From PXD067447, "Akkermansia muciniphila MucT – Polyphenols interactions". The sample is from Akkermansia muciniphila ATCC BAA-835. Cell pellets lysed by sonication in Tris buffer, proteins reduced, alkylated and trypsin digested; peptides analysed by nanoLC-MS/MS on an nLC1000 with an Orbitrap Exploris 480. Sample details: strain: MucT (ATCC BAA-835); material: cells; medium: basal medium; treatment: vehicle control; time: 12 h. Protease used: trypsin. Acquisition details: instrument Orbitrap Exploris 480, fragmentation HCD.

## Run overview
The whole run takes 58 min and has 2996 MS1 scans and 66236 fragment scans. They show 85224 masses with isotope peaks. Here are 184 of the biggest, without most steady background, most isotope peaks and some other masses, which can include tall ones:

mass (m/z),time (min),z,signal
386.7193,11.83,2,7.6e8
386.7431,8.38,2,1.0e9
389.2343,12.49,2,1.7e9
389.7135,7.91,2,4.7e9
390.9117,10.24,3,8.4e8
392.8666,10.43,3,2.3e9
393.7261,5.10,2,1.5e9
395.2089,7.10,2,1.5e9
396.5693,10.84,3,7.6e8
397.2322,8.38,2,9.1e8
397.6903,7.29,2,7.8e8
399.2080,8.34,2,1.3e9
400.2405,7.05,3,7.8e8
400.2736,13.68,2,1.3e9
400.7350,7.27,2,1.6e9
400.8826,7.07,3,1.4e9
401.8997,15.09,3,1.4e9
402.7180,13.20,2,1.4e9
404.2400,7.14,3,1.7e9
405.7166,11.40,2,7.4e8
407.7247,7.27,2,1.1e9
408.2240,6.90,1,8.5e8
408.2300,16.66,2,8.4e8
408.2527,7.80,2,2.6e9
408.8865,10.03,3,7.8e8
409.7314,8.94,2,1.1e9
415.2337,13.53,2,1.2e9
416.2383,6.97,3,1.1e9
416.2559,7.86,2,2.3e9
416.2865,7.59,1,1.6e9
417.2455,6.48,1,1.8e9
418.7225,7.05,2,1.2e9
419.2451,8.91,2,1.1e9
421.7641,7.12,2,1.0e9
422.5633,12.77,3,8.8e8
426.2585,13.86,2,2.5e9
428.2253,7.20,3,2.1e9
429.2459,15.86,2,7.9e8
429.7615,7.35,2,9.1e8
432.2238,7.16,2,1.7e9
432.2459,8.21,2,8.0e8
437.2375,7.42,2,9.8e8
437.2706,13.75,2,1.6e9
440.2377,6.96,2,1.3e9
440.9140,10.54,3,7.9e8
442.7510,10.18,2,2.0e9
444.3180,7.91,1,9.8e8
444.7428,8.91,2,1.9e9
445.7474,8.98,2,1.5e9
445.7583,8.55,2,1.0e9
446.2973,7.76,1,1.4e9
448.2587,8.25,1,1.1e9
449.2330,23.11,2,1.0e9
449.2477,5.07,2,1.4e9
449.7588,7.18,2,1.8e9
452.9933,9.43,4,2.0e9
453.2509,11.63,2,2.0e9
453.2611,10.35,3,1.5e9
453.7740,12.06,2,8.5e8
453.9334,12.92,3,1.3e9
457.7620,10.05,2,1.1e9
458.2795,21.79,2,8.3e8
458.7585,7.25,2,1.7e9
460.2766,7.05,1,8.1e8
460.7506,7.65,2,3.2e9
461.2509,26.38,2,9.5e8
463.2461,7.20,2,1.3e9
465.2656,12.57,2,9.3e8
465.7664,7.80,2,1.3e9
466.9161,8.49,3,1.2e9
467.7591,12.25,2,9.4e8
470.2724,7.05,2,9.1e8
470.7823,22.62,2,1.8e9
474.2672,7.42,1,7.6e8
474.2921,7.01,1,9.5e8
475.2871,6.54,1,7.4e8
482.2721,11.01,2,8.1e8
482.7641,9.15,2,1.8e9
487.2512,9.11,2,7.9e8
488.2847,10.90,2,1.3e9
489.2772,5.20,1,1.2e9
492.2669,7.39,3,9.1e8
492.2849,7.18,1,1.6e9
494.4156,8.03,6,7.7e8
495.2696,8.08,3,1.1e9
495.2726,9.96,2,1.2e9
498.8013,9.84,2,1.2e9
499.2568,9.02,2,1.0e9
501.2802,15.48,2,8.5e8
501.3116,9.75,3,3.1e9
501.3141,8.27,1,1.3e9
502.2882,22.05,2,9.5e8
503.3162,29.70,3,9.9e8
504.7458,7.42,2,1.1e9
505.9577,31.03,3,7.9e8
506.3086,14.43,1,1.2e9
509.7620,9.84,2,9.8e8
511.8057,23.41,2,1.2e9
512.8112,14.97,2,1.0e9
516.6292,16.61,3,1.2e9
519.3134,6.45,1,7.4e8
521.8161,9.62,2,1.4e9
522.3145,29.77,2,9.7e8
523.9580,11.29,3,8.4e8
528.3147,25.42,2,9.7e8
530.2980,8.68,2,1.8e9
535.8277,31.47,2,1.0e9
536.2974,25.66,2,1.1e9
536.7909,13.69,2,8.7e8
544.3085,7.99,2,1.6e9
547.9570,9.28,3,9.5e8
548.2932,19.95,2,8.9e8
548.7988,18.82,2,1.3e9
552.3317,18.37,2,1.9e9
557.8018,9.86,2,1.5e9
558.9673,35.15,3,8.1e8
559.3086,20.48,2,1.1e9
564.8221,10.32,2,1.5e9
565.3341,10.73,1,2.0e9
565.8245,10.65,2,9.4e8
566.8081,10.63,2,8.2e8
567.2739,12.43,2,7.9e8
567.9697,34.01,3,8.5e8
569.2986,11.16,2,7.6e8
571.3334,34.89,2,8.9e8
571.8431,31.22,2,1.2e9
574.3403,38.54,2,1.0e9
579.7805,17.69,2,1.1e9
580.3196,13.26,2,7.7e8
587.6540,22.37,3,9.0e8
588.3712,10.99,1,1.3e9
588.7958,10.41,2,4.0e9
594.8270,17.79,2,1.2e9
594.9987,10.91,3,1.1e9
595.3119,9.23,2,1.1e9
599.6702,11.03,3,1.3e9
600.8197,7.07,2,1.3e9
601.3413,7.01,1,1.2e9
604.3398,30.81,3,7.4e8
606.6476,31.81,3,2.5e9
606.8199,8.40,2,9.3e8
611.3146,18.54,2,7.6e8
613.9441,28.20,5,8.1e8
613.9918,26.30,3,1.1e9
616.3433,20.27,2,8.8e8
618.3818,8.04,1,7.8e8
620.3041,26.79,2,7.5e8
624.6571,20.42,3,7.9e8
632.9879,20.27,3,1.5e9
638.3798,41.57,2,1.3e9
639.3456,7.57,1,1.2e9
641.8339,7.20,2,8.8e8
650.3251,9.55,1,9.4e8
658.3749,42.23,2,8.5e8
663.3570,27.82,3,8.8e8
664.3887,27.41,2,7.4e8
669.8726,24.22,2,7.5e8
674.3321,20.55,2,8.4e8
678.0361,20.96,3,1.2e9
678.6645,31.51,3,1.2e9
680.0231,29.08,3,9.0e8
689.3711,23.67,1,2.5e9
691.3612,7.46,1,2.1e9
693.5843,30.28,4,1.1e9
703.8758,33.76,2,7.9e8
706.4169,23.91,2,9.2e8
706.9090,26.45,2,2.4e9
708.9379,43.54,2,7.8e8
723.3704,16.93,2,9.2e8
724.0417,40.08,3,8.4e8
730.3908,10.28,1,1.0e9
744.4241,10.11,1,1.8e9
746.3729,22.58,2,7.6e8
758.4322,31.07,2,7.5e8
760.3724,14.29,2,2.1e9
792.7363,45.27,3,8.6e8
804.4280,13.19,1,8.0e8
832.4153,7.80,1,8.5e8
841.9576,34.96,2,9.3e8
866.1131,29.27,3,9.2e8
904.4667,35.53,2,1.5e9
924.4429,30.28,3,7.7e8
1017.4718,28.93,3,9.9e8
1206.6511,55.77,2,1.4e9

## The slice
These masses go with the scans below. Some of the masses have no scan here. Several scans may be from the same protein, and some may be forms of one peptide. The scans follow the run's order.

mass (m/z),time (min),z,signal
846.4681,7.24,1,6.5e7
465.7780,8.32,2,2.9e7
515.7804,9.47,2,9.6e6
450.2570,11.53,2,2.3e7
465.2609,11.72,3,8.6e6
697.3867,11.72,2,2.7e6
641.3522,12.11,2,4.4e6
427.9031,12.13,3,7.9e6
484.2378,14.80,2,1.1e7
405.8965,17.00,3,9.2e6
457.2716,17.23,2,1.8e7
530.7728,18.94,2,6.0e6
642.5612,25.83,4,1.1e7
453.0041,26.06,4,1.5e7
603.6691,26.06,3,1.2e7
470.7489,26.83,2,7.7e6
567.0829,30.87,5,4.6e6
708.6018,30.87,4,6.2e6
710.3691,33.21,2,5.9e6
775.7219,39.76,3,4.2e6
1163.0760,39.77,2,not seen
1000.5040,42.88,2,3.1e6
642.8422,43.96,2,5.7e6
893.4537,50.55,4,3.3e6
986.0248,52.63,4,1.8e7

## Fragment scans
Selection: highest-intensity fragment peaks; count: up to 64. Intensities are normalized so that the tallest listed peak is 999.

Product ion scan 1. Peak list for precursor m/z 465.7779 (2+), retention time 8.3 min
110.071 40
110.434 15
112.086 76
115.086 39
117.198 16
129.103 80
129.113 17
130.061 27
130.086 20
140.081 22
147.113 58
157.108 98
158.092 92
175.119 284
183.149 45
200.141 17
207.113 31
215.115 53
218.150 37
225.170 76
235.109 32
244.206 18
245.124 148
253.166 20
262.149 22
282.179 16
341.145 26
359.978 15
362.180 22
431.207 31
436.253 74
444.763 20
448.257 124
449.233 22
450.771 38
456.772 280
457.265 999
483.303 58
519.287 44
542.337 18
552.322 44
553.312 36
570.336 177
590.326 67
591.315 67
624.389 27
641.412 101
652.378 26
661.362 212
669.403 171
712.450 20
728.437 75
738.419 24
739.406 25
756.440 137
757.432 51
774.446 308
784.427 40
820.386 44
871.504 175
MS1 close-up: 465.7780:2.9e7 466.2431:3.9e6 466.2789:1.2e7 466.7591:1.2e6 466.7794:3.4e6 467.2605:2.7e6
Fragment matches:
175.12: y1
262.15: y2
519.29: y5
590.33: y6
661.36: y7
774.45: y8
483.30: b5
570.34: b6
669.40: b7
756.44: b8
157.11: y1-H2O
158.09: y1-NH3
245.12: y2-NH3
253.17: b2-NH3
552.32: b6-H2O
553.31: b6-NH3
652.38: b7-NH3
738.42: b8-H2O
739.41: b8-NH3
129.11: a1
542.34: a6
641.41: a7
728.44: a8
456.77: precursor-H2O(2+)
457.27: precursor-NH3(2+)
112.09: immonium R-NH3
Peptide candidates:
1. RLAAASVSR | 0.99
Protein: RNA helicase (Amuc_0808, B2UQA6)

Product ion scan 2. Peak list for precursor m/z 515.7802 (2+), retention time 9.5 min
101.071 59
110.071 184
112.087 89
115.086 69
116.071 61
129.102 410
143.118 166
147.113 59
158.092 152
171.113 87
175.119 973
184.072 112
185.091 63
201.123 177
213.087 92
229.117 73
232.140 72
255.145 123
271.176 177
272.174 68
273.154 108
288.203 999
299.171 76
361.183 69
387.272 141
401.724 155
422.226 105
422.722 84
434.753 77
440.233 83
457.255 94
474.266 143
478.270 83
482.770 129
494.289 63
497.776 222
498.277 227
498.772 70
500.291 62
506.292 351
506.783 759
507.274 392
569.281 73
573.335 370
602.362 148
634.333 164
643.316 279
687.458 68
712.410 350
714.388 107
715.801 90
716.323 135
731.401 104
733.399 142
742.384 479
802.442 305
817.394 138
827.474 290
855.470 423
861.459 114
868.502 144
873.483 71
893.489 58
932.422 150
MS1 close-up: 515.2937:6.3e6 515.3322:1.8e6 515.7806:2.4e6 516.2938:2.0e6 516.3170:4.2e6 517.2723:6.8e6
Fragment matches:
175.12: y1
232.14: y2
361.18: y3
474.27: y4
602.36: y5
731.40: y6
802.44: y7
401.72: y7(2+)
229.12: b2
158.09: y1-NH3
201.12: a2
112.09: immonium R-NH3
Peptide candidates:
1. EVAEKLEGR | 0.99
Protein: RNA helicase (Amuc_0808, B2UQA6)
Likely interfering peptide: GSGVRGEVIR (2+), giving y2 288.20, y3 387.27, b5 457.26, y5 573.34, b7 643.32, b8 742.38, b9 855.47

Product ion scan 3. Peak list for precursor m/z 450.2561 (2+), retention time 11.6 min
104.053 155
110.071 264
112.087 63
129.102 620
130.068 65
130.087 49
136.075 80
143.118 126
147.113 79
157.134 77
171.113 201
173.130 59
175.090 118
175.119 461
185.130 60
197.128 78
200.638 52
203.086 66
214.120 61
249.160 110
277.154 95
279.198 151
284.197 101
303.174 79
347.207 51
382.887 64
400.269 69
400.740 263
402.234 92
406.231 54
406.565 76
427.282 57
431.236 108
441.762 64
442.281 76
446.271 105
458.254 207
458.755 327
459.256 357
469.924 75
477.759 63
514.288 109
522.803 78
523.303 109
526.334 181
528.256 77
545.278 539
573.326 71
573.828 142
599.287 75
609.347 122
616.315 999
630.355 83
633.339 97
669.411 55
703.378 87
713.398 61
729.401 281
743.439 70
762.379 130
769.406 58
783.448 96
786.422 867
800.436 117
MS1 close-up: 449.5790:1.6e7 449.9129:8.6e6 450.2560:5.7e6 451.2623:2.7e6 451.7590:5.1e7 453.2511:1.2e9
Fragment matches:
175.12: y1
303.17: y2
431.24: y3
545.28: y4
616.32: y5
729.40: y6
786.42: y7
171.11: b2
284.20: b3
528.26: y4-NH3
599.29: y5-NH3
143.12: a2
157.13: LA-CO internal
185.13: LA internal
112.09: immonium R-NH3
Peptide candidates:
1. LGLANQQR | 0.99
Protein: RNA helicase (Amuc_0808, B2UQA6)

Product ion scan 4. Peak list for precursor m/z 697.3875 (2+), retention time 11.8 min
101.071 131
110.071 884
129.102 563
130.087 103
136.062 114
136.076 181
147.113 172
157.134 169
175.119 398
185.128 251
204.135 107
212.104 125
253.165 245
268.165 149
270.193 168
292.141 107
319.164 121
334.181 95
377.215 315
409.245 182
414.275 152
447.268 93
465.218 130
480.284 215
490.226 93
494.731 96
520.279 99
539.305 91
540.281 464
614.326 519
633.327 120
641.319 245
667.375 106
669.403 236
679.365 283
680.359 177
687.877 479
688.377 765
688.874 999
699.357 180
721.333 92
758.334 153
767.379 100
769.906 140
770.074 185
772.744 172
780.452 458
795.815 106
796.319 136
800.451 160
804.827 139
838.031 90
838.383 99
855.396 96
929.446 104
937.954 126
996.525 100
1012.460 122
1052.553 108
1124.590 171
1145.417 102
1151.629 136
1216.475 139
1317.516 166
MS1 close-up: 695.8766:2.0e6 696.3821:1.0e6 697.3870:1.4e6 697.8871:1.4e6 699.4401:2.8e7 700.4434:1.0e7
Fragment matches:
175.12: y1
539.31: y4
780.45: y6
996.53: y8
1124.59: y9
270.19: b2
614.33: b5
253.17: b2-NH3
688.38: precursor-H2O(2+)
688.87: precursor-NH3(2+)
101.07: immonium Q
110.07: immonium H
Peptide candidates:
1. LRQTDQLNHLR | 0.99
Protein: RNA helicase (Amuc_0808, B2UQA6)

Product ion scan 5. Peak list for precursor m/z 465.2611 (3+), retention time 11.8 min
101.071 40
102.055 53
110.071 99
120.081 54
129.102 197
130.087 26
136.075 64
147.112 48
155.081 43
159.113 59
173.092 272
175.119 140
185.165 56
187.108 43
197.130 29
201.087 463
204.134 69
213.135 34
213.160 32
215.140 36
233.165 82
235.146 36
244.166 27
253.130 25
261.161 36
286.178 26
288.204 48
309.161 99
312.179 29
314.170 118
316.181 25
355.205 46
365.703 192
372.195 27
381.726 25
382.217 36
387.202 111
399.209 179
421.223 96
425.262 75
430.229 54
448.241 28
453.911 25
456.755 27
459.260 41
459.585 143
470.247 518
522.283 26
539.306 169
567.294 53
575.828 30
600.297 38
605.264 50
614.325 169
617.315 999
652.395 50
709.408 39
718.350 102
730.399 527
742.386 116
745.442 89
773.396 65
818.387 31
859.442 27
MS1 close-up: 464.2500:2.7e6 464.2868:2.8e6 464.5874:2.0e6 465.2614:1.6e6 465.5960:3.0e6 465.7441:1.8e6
Same neutral mass as scan 4, in a different charge state and at about the same time. Shared peaks include scan 4's b5, y1 and y4.
Fragment matches:
175.12: y1
288.20: y2
425.26: y3
213.14: y3(2+)
539.31: y4
652.40: y5
448.24: y7(2+)
614.33: b5
742.39: b6
522.28: y4-NH3
382.22: y6-NH3(2+)
459.26: precursor-H2O(3+)
459.59: precursor-NH3(3+)
101.07: immonium Q
110.07: immonium H
Peptide candidates:
1. LRQTDQLNHLR | 0.99
Protein: RNA helicase (Amuc_0808, B2UQA6)
Likely interfering peptide: AEIFASHR (2+), giving b2 201.09, y2 312.18, b3 314.17, y3 399.21, y4 470.25, y5 617.32, y6 730.40, y7 859.44

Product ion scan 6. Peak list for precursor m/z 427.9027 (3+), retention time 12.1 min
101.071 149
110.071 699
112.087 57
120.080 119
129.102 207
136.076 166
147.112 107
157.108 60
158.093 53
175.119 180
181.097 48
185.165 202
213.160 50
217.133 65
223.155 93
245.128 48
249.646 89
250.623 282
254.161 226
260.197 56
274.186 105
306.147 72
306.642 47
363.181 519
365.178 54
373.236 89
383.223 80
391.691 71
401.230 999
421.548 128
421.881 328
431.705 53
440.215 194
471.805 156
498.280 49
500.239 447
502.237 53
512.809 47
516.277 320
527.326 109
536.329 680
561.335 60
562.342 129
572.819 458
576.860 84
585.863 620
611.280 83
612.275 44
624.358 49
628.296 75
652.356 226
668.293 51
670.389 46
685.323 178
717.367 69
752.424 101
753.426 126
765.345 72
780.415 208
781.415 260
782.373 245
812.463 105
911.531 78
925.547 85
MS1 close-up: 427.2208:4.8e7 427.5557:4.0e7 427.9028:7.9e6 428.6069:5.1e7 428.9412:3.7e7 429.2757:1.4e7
Fragment matches:
175.12: y1
274.19: y2
401.23: y6(2+)
516.28: y8(2+)
572.82: y9(2+)
157.11: y1-H2O
158.09: y1-NH3
223.16: a2
110.07: immonium H
112.09: immonium R-NH3
Peptide candidates:
1. HLETLREEVR | 0.99
Protein: RNA helicase (Amuc_0808, B2UQA6)
Likely interfering peptide: RPFPPGQHGMR (3+), giving b2 254.16, y3 363.18, b4 498.28, y4 500.24, y5 628.30, b6 652.36, y6 685.32, b7 780.42, y7 782.37

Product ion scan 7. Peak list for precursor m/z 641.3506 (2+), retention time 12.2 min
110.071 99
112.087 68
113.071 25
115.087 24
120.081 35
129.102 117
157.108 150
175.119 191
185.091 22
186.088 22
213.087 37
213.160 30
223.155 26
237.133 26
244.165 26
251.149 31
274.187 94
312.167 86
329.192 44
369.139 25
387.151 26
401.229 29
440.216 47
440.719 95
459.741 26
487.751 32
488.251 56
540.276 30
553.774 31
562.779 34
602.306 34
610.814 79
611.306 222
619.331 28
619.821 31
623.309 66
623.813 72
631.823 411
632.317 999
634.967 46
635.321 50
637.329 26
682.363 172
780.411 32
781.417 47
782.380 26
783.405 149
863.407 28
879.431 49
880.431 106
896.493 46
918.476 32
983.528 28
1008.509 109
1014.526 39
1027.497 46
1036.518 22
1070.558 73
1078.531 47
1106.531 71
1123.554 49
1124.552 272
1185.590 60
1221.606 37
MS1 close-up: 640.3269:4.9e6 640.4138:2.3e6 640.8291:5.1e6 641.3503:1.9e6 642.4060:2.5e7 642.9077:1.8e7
Same neutral mass as scan 6, in a different charge state and at about the same time. Recurring here: that scan's y1, y2 and y6(2+).
Fragment matches:
175.12: y1
274.19: y2
401.23: y6(2+)
251.15: b2
1008.51: b8
157.11: y1-H2O
1014.53: y8-NH3
223.16: a2
110.07: immonium H
112.09: immonium R-NH3
Peptide candidates:
1. HLETLREEVR | 0.90
Protein: RNA helicase (Amuc_0808, B2UQA6)

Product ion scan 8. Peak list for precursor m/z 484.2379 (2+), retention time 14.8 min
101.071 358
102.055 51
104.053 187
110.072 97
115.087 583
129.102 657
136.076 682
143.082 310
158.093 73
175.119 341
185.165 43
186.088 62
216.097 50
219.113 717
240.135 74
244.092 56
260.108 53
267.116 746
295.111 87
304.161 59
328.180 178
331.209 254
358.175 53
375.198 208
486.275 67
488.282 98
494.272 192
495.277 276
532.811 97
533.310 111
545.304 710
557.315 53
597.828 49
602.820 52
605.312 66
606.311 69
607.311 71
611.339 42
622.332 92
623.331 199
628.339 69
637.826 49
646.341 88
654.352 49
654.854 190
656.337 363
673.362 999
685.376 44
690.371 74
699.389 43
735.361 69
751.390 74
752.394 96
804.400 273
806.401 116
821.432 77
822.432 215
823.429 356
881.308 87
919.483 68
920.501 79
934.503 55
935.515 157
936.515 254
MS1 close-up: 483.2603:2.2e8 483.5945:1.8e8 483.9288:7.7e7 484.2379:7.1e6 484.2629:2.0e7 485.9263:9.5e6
Fragment matches:
175.12: y1
304.16: y2
375.20: y3
488.28: y4
545.30: y5
673.36: y6
804.40: y7
295.11: b2
158.09: y1-NH3
358.18: y3-NH3
656.34: y6-NH3
328.18: y6-H2O(2+)
267.12: a2
186.09: QG internal
260.11: MQ internal
101.07: immonium Q
102.06: immonium E
104.05: immonium M
136.08: immonium Y
Peptide candidates:
1. YMQGIAER | 0.99
Protein: RNA helicase (Amuc_0808, B2UQA6)

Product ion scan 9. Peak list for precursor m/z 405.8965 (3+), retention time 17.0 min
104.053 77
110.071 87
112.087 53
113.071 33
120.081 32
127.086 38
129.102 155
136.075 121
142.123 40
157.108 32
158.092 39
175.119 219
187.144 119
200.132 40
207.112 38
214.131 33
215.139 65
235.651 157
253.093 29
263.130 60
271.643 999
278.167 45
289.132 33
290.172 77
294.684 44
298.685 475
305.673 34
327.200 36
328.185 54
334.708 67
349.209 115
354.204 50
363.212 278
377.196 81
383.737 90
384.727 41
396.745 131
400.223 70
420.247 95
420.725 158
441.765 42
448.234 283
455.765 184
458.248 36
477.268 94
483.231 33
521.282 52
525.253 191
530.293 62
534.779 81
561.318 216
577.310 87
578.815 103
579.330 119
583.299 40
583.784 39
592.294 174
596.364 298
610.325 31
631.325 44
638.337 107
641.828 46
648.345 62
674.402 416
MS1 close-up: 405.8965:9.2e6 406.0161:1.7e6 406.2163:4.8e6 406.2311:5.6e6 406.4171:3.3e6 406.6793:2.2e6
Fragment matches:
175.12: y1
377.20: y3
448.23: y4
561.32: y5
674.40: y6
530.29: y9(2+)
157.11: b2(2+)
214.13: b3(2+)
271.64: b4(2+)
328.19: b5(2+)
384.73: b6(2+)
420.25: b7(2+)
455.77: b8(2+)
521.28: b9(2+)
158.09: y1-NH3
289.13: y2-NH3
525.25: b4-NH3
263.13: b4-NH3(2+)
638.34: b5-NH3
400.22: precursor-NH3(3+)
104.05: immonium M
112.09: immonium R-NH3
Peptide candidates:
1. RRNDILAAMR | 0.99
Protein: RNA helicase (Amuc_0808, B2UQA6)

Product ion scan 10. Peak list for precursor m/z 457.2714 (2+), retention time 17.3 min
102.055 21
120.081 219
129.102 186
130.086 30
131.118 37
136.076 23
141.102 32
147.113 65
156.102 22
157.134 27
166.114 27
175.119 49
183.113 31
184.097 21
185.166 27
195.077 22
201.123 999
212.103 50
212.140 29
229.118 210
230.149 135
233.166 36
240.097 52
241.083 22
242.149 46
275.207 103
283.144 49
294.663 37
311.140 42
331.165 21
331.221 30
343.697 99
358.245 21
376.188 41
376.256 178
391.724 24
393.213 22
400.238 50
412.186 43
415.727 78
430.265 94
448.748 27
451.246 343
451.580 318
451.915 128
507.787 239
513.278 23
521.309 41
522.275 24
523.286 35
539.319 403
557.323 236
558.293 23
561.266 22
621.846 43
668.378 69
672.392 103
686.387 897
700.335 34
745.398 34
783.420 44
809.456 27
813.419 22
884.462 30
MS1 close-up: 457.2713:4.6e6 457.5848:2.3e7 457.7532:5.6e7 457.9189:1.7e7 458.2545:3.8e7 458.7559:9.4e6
Fragment matches:
147.11: y1
430.27: y4
672.39: y6
242.15: b2
129.10: y1-H2O
130.09: y1-NH3
783.42: y7-NH3
391.72: y7-H2O(2+)
102.06: immonium E
Peptide candidates:
1. LQIEPVSK | 0.90
Protein: RNA helicase (Amuc_0808, B2UQA6)
Likely interfering peptide: DLFYTKK (2+), giving b2 229.12, y2 275.21, b3 376.19, y3 376.26, y4 539.32, y5 686.39

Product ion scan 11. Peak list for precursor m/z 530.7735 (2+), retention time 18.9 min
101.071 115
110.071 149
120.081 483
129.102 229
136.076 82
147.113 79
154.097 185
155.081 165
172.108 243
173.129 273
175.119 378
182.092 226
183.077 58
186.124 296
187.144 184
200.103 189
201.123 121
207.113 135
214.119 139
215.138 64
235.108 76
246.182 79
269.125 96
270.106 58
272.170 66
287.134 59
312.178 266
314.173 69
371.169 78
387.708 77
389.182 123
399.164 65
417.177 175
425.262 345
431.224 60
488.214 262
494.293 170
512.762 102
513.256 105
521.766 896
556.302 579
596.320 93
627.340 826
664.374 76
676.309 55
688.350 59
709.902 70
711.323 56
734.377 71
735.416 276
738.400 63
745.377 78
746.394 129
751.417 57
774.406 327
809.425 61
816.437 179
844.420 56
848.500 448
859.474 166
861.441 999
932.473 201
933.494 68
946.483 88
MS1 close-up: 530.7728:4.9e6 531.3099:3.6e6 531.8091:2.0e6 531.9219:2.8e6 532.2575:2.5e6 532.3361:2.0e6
Fragment matches:
175.12: y1
312.18: y2
425.26: y3
556.30: y4
627.34: y5
314.17: y5(2+)
774.41: y6
387.71: y6(2+)
861.44: y7
431.22: y7(2+)
932.47: y8
200.10: b2
287.13: b3
844.42: y7-NH3
182.09: b2-H2O
183.08: b2-NH3
269.13: b3-H2O
270.11: b3-NH3
417.18: b4-NH3
488.21: b5-NH3
101.07: a1
172.11: a2
521.77: precursor-H2O(2+)
207.11: SF-CO internal
235.11: SF internal
110.07: immonium H
120.08: immonium F
Peptide candidates:
1. QASFAMIHR | 0.99
Protein: RNA helicase (Amuc_0808, B2UQA6)
Likely interfering peptide: NVIAFRDVK (2+), giving y1 147.11, b2 214.12, y2 246.18, y5 664.37, y6 735.42, b7 816.44, y7 848.50

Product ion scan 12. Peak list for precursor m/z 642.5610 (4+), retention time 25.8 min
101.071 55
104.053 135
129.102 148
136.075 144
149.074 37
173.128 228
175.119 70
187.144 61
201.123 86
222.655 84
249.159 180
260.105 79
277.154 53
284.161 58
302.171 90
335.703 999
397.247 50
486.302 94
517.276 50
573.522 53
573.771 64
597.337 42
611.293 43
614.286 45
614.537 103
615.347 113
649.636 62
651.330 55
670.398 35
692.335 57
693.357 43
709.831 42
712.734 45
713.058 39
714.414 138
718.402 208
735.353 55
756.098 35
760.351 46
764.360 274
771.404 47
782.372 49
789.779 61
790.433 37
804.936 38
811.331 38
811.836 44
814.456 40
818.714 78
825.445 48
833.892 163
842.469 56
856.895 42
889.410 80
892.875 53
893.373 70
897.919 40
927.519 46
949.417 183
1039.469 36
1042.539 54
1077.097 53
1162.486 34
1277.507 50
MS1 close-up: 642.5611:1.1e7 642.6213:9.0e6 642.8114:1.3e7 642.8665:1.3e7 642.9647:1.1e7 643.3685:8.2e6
Fragment matches:
175.12: y1
222.66: y3(2+)
670.40: y5
335.70: y5(2+)
517.28: y8(2+)
611.29: y14(3+)
649.64: y15(3+)
692.34: y16(3+)
735.35: y17(3+)
764.36: y18(3+)
573.52: y18(4+)
818.71: y19(3+)
614.29: y19(4+)
277.15: b2
949.42: b15(2+)
249.16: a2
136.08: immonium Y
573.77: y18(4+) isotope
614.54: y19(4+) isotope
Peptide candidates:
1. LYSEKDWEDRPDFTDPEIRR | 0.99
Protein: RNA helicase (Amuc_0808, B2UQA6)
Likely interfering peptide: SITLPDKVTVKVNGSSVQVEGPKGK (4+), giving b2 201.12, b3 302.17, y5 486.30, y6 615.35, y7 714.41, y8 842.47

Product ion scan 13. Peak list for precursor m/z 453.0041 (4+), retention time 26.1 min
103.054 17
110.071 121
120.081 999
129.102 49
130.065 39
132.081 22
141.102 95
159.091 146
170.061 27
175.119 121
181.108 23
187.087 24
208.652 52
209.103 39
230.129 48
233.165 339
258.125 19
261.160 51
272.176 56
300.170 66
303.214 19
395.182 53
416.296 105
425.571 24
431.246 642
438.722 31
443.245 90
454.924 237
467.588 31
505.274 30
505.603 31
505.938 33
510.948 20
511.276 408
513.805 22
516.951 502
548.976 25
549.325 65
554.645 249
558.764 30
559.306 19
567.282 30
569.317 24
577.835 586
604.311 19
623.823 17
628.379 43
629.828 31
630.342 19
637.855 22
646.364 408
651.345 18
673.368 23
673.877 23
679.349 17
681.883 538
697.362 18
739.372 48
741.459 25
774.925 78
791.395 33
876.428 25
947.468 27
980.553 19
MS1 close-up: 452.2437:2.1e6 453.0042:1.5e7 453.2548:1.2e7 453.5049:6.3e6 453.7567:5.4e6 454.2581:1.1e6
Fragment matches:
175.12: y1
303.21: y2
416.30: y3
208.65: y3(2+)
628.38: y5
741.46: y6
513.81: y8(2+)
549.33: y9(2+)
577.84: y10(2+)
646.36: y11(2+)
431.25: y11(3+)
681.88: y12(2+)
454.92: y12(3+)
774.93: y13(2+)
516.95: y13(3+)
554.65: y14(3+)
261.16: b2
569.32: y10-NH3(2+)
637.86: y11-NH3(2+)
673.37: y12-NH3(2+)
233.17: a2
181.11: AH-CO internal
209.10: AH internal
230.13: WA-CO internal
258.13: WA internal
272.18: LW-CO internal
300.17: LW internal
395.18: WAH internal
110.07: immonium H
120.08: immonium F
159.09: immonium W
Peptide candidates:
1. FLWAHGAERLPDLKR | 0.99
Protein: RNA helicase (Amuc_0808, B2UQA6)

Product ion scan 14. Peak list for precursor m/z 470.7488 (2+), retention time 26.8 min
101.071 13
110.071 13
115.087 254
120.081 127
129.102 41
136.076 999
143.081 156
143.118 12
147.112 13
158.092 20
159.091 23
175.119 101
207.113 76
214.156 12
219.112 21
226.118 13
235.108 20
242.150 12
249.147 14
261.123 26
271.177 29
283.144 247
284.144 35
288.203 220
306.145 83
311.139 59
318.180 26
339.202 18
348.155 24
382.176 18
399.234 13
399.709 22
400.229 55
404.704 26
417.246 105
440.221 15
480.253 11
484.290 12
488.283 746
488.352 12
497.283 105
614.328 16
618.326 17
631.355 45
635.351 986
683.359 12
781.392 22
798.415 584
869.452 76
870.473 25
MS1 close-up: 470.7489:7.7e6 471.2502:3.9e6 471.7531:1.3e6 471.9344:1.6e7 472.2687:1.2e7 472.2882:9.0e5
Fragment matches:
175.12: y1
288.20: y2
417.25: y3
488.28: y4
635.35: y5
318.18: y5(2+)
798.42: y6
399.71: y6(2+)
869.45: y7
143.08: b2
306.15: b3
158.09: y1-NH3
271.18: y2-NH3
399.23: y3-H2O
618.33: y5-NH3
781.39: y6-NH3
115.09: a2
207.11: AY-CO internal
219.11: FA internal
235.11: AY internal
283.14: YF-CO internal
311.14: YF internal
348.16: FAE internal
382.18: AYF internal
120.08: immonium F
136.08: immonium Y
Peptide candidates:
1. AAYFAELR | 0.99
Protein: RNA helicase (Amuc_0808, B2UQA6)

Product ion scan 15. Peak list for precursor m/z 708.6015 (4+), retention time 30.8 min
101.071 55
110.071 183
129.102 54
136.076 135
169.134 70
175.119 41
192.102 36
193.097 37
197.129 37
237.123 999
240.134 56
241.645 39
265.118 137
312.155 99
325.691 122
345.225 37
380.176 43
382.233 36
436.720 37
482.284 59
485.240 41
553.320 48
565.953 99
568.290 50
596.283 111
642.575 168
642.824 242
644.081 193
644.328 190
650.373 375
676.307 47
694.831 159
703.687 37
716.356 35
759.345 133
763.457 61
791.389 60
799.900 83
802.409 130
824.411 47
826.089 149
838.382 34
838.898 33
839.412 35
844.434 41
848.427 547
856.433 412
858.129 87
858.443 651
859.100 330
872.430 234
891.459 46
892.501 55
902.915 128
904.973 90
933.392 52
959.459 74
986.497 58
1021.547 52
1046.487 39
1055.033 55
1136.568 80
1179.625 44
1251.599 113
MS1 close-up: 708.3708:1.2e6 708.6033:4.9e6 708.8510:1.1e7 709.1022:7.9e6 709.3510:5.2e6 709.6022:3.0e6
Fragment matches:
175.12: y1
345.23: y3
482.28: y4
241.65: y4(2+)
553.32: y5
650.37: y6
325.69: y6(2+)
763.46: y7
382.23: y7(2+)
892.50: y8
1021.55: y9
1136.57: y10
1251.60: y11
694.83: y12(2+)
799.90: y14(2+)
904.97: y16(2+)
986.50: y17(2+)
1055.03: y18(2+)
703.69: y18(3+)
856.43: y22(3+)
642.58: y22(4+)
265.12: b2
791.39: y14-NH3(2+)
839.41: b14-H2O(2+)
237.12: a2
169.13: PV-CO internal
197.13: PV internal
312.16: PVD internal
596.28: PVDFH internal
759.35: PVDFHY internal
110.07: immonium H
136.08: immonium Y
642.82: y22(4+) isotope
Peptide candidates:
1. TYPVDFHYLPPLHDDEELPAHVAR | 0.99
Protein: RNA helicase (Amuc_0808, B2UQA6)

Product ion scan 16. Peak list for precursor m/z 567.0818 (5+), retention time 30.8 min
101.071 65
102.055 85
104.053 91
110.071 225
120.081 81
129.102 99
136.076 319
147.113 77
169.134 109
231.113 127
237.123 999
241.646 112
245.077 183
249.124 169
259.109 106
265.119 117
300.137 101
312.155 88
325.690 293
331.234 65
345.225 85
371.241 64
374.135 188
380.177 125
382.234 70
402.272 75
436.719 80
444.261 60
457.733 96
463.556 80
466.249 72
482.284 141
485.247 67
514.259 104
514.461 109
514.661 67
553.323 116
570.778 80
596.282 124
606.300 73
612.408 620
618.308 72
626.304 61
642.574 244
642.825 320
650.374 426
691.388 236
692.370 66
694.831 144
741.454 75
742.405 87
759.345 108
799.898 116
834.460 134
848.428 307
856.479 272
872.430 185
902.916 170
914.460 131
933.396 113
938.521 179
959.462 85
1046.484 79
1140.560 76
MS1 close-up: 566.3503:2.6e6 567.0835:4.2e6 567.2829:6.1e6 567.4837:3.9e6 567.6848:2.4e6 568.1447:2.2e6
The same neutral mass as scan 15, at another charge and at about the same time. Shared peaks include scan 15's y4, y4(2+), y5, y6, y6(2+), y7(2+), y12(2+) and y14(2+).
Fragment matches:
345.23: y3
482.28: y4
241.65: y4(2+)
553.32: y5
650.37: y6
325.69: y6(2+)
382.23: y7(2+)
626.30: y11(2+)
694.83: y12(2+)
463.56: y12(3+)
799.90: y14(2+)
514.26: y22(5+)
265.12: b2
237.12: a2
312.16: PVD internal
596.28: PVDFH internal
759.35: PVDFHY internal
102.06: immonium E
110.07: immonium H
120.08: immonium F
136.08: immonium Y
514.46: y22(5+) isotope
514.66: y22(5+) 2nd isotope
Peptide candidates:
1. TYPVDFHYLPPLHDDEELPAHVAR | 0.90
Protein: RNA helicase (Amuc_0808, B2UQA6)
Likely interfering peptide: EFDEPLAALK (2+), giving y1 147.11, y3 331.23, y4 402.27, y6 612.41, y7 741.45, y8 856.48

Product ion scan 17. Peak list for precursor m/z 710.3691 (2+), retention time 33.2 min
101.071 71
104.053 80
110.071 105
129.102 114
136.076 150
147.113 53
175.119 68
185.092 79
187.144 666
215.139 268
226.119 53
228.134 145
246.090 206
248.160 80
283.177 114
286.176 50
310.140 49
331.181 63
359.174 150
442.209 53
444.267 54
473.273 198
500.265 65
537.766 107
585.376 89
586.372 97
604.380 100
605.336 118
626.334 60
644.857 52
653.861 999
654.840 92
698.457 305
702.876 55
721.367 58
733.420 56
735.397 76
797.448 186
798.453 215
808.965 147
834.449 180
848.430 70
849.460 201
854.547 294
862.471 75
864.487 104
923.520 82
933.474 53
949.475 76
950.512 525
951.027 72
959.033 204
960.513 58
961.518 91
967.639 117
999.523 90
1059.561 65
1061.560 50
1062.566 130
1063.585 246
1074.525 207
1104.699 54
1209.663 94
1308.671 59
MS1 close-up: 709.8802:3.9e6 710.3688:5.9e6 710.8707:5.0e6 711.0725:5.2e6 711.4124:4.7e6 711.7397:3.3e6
Fragment matches:
175.12: y1
585.38: y5
797.45: y7
960.51: y8
1061.56: y9
246.09: b2
359.17: b3
442.21: b4-H2O
331.18: a3
104.05: immonium M
136.08: immonium Y
Peptide candidates:
1. MNITYPDLPISR | 0.90
Protein: RNA helicase (Amuc_0808, B2UQA6)

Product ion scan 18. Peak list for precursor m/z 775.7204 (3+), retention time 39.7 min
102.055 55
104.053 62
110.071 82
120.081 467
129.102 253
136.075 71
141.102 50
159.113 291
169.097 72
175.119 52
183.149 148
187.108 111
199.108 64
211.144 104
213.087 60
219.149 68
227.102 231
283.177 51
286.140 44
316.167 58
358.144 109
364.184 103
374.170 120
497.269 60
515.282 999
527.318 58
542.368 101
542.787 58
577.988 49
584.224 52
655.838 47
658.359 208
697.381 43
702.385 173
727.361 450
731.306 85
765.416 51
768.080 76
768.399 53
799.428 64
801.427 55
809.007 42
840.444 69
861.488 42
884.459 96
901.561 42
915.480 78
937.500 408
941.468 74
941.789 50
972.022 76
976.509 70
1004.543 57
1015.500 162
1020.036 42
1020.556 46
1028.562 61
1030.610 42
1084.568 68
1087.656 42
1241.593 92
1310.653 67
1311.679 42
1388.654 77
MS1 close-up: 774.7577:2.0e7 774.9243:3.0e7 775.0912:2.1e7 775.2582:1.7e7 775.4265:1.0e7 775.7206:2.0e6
Fragment matches:
515.28: y5
727.36: y7
364.18: y7(2+)
840.44: y8
937.50: y9
1084.57: y10
542.79: y10(2+)
1310.65: y12
655.84: y12(2+)
658.36: b6
884.46: b8
1015.50: b9
1241.59: b11
1388.65: b12
129.10: y1-H2O
497.27: y5-H2O
358.14: b3-NH3
183.15: LP-CO internal
199.11: PE-CO internal
211.14: LP internal
213.09: PD internal
227.10: PE internal
286.14: DLG internal
374.17: PEF internal
731.31: PEMPEF internal
102.06: immonium E
104.05: immonium M
120.08: immonium F
Peptide candidates:
1. MKDLGLPEMPEFPLPDPPSSK | 0.90
Protein: RNA helicase (Amuc_0808, B2UQA6)

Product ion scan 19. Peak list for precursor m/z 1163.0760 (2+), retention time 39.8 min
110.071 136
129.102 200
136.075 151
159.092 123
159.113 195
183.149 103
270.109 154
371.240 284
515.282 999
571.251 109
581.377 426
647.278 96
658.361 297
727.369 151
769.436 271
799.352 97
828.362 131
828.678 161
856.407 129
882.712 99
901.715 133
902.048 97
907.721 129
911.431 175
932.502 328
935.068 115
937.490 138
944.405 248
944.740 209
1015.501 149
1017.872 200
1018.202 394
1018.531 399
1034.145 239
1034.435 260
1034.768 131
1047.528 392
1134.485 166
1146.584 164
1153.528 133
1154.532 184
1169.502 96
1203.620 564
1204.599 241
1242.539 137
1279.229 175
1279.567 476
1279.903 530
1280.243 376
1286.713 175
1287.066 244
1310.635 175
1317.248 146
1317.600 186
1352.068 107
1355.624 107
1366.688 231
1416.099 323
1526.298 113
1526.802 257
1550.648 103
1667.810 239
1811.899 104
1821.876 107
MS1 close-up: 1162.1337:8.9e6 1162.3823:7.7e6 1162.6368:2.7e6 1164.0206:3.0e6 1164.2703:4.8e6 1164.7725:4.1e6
The same neutral mass as scan 18, in a different charge state and at about the same time. Recurring here: scan 18's b6, b9, y5, y7 and y9.
Fragment matches:
515.28: y5
727.37: y7
937.49: y9
1667.81: y15
658.36: b6
1015.50: b9
129.10: y1-H2O
Peptide candidates:
1. MKDLGLPEMPEFPLPDPPSSK | 0.90
Protein: RNA helicase (Amuc_0808, B2UQA6)

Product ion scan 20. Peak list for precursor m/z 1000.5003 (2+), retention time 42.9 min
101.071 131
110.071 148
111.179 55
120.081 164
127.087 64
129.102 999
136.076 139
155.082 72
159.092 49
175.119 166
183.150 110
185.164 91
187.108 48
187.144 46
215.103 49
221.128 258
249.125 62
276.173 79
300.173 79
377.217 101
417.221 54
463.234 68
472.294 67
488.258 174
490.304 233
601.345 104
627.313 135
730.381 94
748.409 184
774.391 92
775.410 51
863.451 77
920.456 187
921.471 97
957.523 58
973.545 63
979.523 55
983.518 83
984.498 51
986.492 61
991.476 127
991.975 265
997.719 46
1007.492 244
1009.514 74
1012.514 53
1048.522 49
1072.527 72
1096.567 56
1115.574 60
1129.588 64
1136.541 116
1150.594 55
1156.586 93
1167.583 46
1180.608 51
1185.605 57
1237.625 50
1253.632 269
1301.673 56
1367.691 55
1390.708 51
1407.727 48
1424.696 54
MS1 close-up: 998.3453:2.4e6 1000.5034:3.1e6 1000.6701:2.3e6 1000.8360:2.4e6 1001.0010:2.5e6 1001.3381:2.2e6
Fragment matches:
175.12: y1
774.39: y7
1156.59: y11
1253.63: y12
627.31: y12(2+)
1367.69: y13
1424.70: y14
300.17: b2
463.23: b3
984.50: y9-H2O
991.98: precursor-NH3(2+)
120.08: immonium F
136.08: immonium Y
159.09: immonium W
Peptide candidates:
1. IWYLGNPPGIDSPGNPFR | 0.90
Protein: Permease YjgP/YjgQ family protein (Amuc_1510, B2UL58)

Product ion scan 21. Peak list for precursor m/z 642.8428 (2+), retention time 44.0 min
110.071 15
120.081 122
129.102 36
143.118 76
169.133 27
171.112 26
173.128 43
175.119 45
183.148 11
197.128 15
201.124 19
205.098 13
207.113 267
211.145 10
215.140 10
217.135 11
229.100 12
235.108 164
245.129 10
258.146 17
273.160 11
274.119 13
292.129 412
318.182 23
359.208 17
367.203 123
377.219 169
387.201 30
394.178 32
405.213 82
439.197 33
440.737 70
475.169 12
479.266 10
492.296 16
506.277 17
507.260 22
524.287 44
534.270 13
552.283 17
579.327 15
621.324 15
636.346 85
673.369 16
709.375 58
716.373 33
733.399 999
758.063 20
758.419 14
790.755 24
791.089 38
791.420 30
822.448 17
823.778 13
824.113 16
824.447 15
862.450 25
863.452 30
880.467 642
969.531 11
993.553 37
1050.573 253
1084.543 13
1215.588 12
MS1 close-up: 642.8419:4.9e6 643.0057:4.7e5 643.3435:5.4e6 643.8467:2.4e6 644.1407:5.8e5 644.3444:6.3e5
Fragment matches:
175.12: y1
492.30: y4
579.33: y5
636.35: y6
733.40: y7
367.20: y7(2+)
880.47: y8
440.74: y8(2+)
993.55: y9
1050.57: y10
235.11: b2
292.13: b3
405.21: b4
552.28: b5
716.37: y7-NH3
862.45: y8-H2O
274.12: b3-H2O
387.20: b4-H2O
534.27: b5-H2O
207.11: a2
377.22: a4
524.29: a5
143.12: GI-CO internal
171.11: GI internal
205.10: FG internal
217.14: FP-CO internal
245.13: FP internal
318.18: FGI internal
120.08: immonium F
Peptide candidates:
1. SFGIFPGSGLFR | 0.99
Protein: RNA helicase (Amuc_0808, B2UQA6)
Likely interfering peptide: TVGLLPMMDFIPNHVSR (3+), giving b2 201.12, b3 258.15, y6 709.38, y8 969.53, y10 1215.59

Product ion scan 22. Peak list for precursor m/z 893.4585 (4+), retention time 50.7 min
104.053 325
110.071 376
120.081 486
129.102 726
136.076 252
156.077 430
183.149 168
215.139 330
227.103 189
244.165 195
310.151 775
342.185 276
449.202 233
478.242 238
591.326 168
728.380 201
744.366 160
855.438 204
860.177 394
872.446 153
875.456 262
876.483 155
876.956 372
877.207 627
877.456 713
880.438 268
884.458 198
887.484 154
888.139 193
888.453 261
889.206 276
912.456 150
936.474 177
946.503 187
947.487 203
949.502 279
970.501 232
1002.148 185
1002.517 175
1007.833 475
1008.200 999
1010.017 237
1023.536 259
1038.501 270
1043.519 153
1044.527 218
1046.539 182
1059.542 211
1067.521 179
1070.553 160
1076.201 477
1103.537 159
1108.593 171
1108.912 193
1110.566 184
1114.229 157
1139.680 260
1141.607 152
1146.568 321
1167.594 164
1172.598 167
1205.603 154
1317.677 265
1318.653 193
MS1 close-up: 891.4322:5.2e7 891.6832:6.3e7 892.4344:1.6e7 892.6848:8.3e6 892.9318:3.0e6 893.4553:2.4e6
Fragment matches: none
Peptide candidates: no confident match

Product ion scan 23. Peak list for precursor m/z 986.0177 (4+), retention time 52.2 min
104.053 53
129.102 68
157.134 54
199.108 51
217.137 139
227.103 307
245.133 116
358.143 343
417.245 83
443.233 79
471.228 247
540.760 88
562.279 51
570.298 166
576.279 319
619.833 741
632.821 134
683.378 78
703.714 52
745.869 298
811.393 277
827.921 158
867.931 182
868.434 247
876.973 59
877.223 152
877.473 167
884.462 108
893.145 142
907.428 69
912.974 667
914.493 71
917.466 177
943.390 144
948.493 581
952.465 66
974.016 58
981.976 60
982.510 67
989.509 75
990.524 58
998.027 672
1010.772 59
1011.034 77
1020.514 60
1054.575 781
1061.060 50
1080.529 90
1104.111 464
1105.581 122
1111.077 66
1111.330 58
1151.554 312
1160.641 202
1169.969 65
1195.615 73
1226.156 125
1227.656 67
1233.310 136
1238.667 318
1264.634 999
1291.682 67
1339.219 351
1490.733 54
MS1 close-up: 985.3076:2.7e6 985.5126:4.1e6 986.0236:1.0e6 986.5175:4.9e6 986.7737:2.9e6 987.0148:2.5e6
Fragment matches:
417.25: y4
1238.67: y11
619.83: y11(2+)
827.92: y15(2+)
884.46: y16(2+)
912.97: y17(2+)
948.49: y18(2+)
998.03: y19(2+)
1054.58: y20(2+)
1104.11: y21(2+)
1160.64: y22(2+)
1226.16: y23(2+)
1339.22: y25(2+)
893.15: y25(3+)
245.13: b2
952.47: b8
540.76: b9(2+)
1151.55: b10
576.28: b10(2+)
1264.63: b11
632.82: b11(2+)
1490.73: b13
745.87: b13(2+)
811.39: b14(2+)
867.93: b15(2+)
917.47: b16(2+)
974.02: b17(2+)
129.10: y1-H2O
989.51: y19-NH3(2+)
217.14: a2
199.11: PE-CO internal
227.10: PE internal
358.14: PEM internal
471.23: LPEM internal
570.30: PEMLV internal
683.38: PEMLVI internal
104.05: immonium M
868.43: b15(2+) isotope
Peptide candidates:
1. MLLEAQHEQALPEMLVIVAGLGIMDPRERPADAAQK | 0.90
Protein: RNA helicase (Amuc_0808, B2UQA6)

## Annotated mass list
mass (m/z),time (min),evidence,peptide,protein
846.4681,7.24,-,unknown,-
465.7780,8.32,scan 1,RLAAASVSR,RNA helicase (B2UQA6)
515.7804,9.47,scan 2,EVAEKLEGR,RNA helicase (B2UQA6)
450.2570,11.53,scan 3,LGLANQQR,RNA helicase (B2UQA6)
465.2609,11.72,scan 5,LRQTDQLNHLR,RNA helicase (B2UQA6)
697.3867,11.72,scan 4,LRQTDQLNHLR,RNA helicase (B2UQA6)
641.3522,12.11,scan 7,HLETLREEVR,RNA helicase (B2UQA6)
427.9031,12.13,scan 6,HLETLREEVR,RNA helicase (B2UQA6)
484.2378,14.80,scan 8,YMQGIAER,RNA helicase (B2UQA6)
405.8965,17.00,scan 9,RRNDILAAMR,RNA helicase (B2UQA6)
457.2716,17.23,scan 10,LQIEPVSK,RNA helicase (B2UQA6)
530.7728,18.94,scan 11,QASFAMIHR,RNA helicase (B2UQA6)
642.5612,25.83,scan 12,LYSEKDWEDRPDFTDPEIRR,RNA helicase (B2UQA6)
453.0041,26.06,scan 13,FLWAHGAERLPDLKR,RNA helicase (B2UQA6)
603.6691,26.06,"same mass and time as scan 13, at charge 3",FLWAHGAERLPDLKR,RNA helicase (B2UQA6)
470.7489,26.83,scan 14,AAYFAELR,RNA helicase (B2UQA6)
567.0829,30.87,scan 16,TYPVDFHYLPPLHDDEELPAHVAR,RNA helicase (B2UQA6)
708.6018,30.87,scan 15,TYPVDFHYLPPLHDDEELPAHVAR,RNA helicase (B2UQA6)
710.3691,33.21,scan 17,MNITYPDLPISR,RNA helicase (B2UQA6)
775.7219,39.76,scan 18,MKDLGLPEMPEFPLPDPPSSK,RNA helicase (B2UQA6)
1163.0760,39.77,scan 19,MKDLGLPEMPEFPLPDPPSSK,RNA helicase (B2UQA6)
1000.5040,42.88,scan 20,IWYLGNPPGIDSPGNPFR,Permease YjgP/YjgQ family protein (B2UL58)
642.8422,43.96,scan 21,SFGIFPGSGLFR,RNA helicase (B2UQA6)
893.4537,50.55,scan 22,unknown,-
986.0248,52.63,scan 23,MLLEAQHEQALPEMLVIVAGLGIMDPRERPADAAQK,RNA helicase (B2UQA6)

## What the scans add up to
- Scans 1, 2, 3, 4, 5, 6, 7, 8, 9, 10, 11, 12, 13, 14, 15, 16, 17, 18, 19, 21 and 23: 17 peptides of RNA helicase (Amuc_0808, B2UQA6). These scans cover residues 1-22, 63-71, 184-207, 233-241, 255-262, 312-319, 340-359, 369-389, 429-464, 549-557, 584-595, 703-712, 860-867, 1009-1019 and 1130-1152 of its 1231 residues.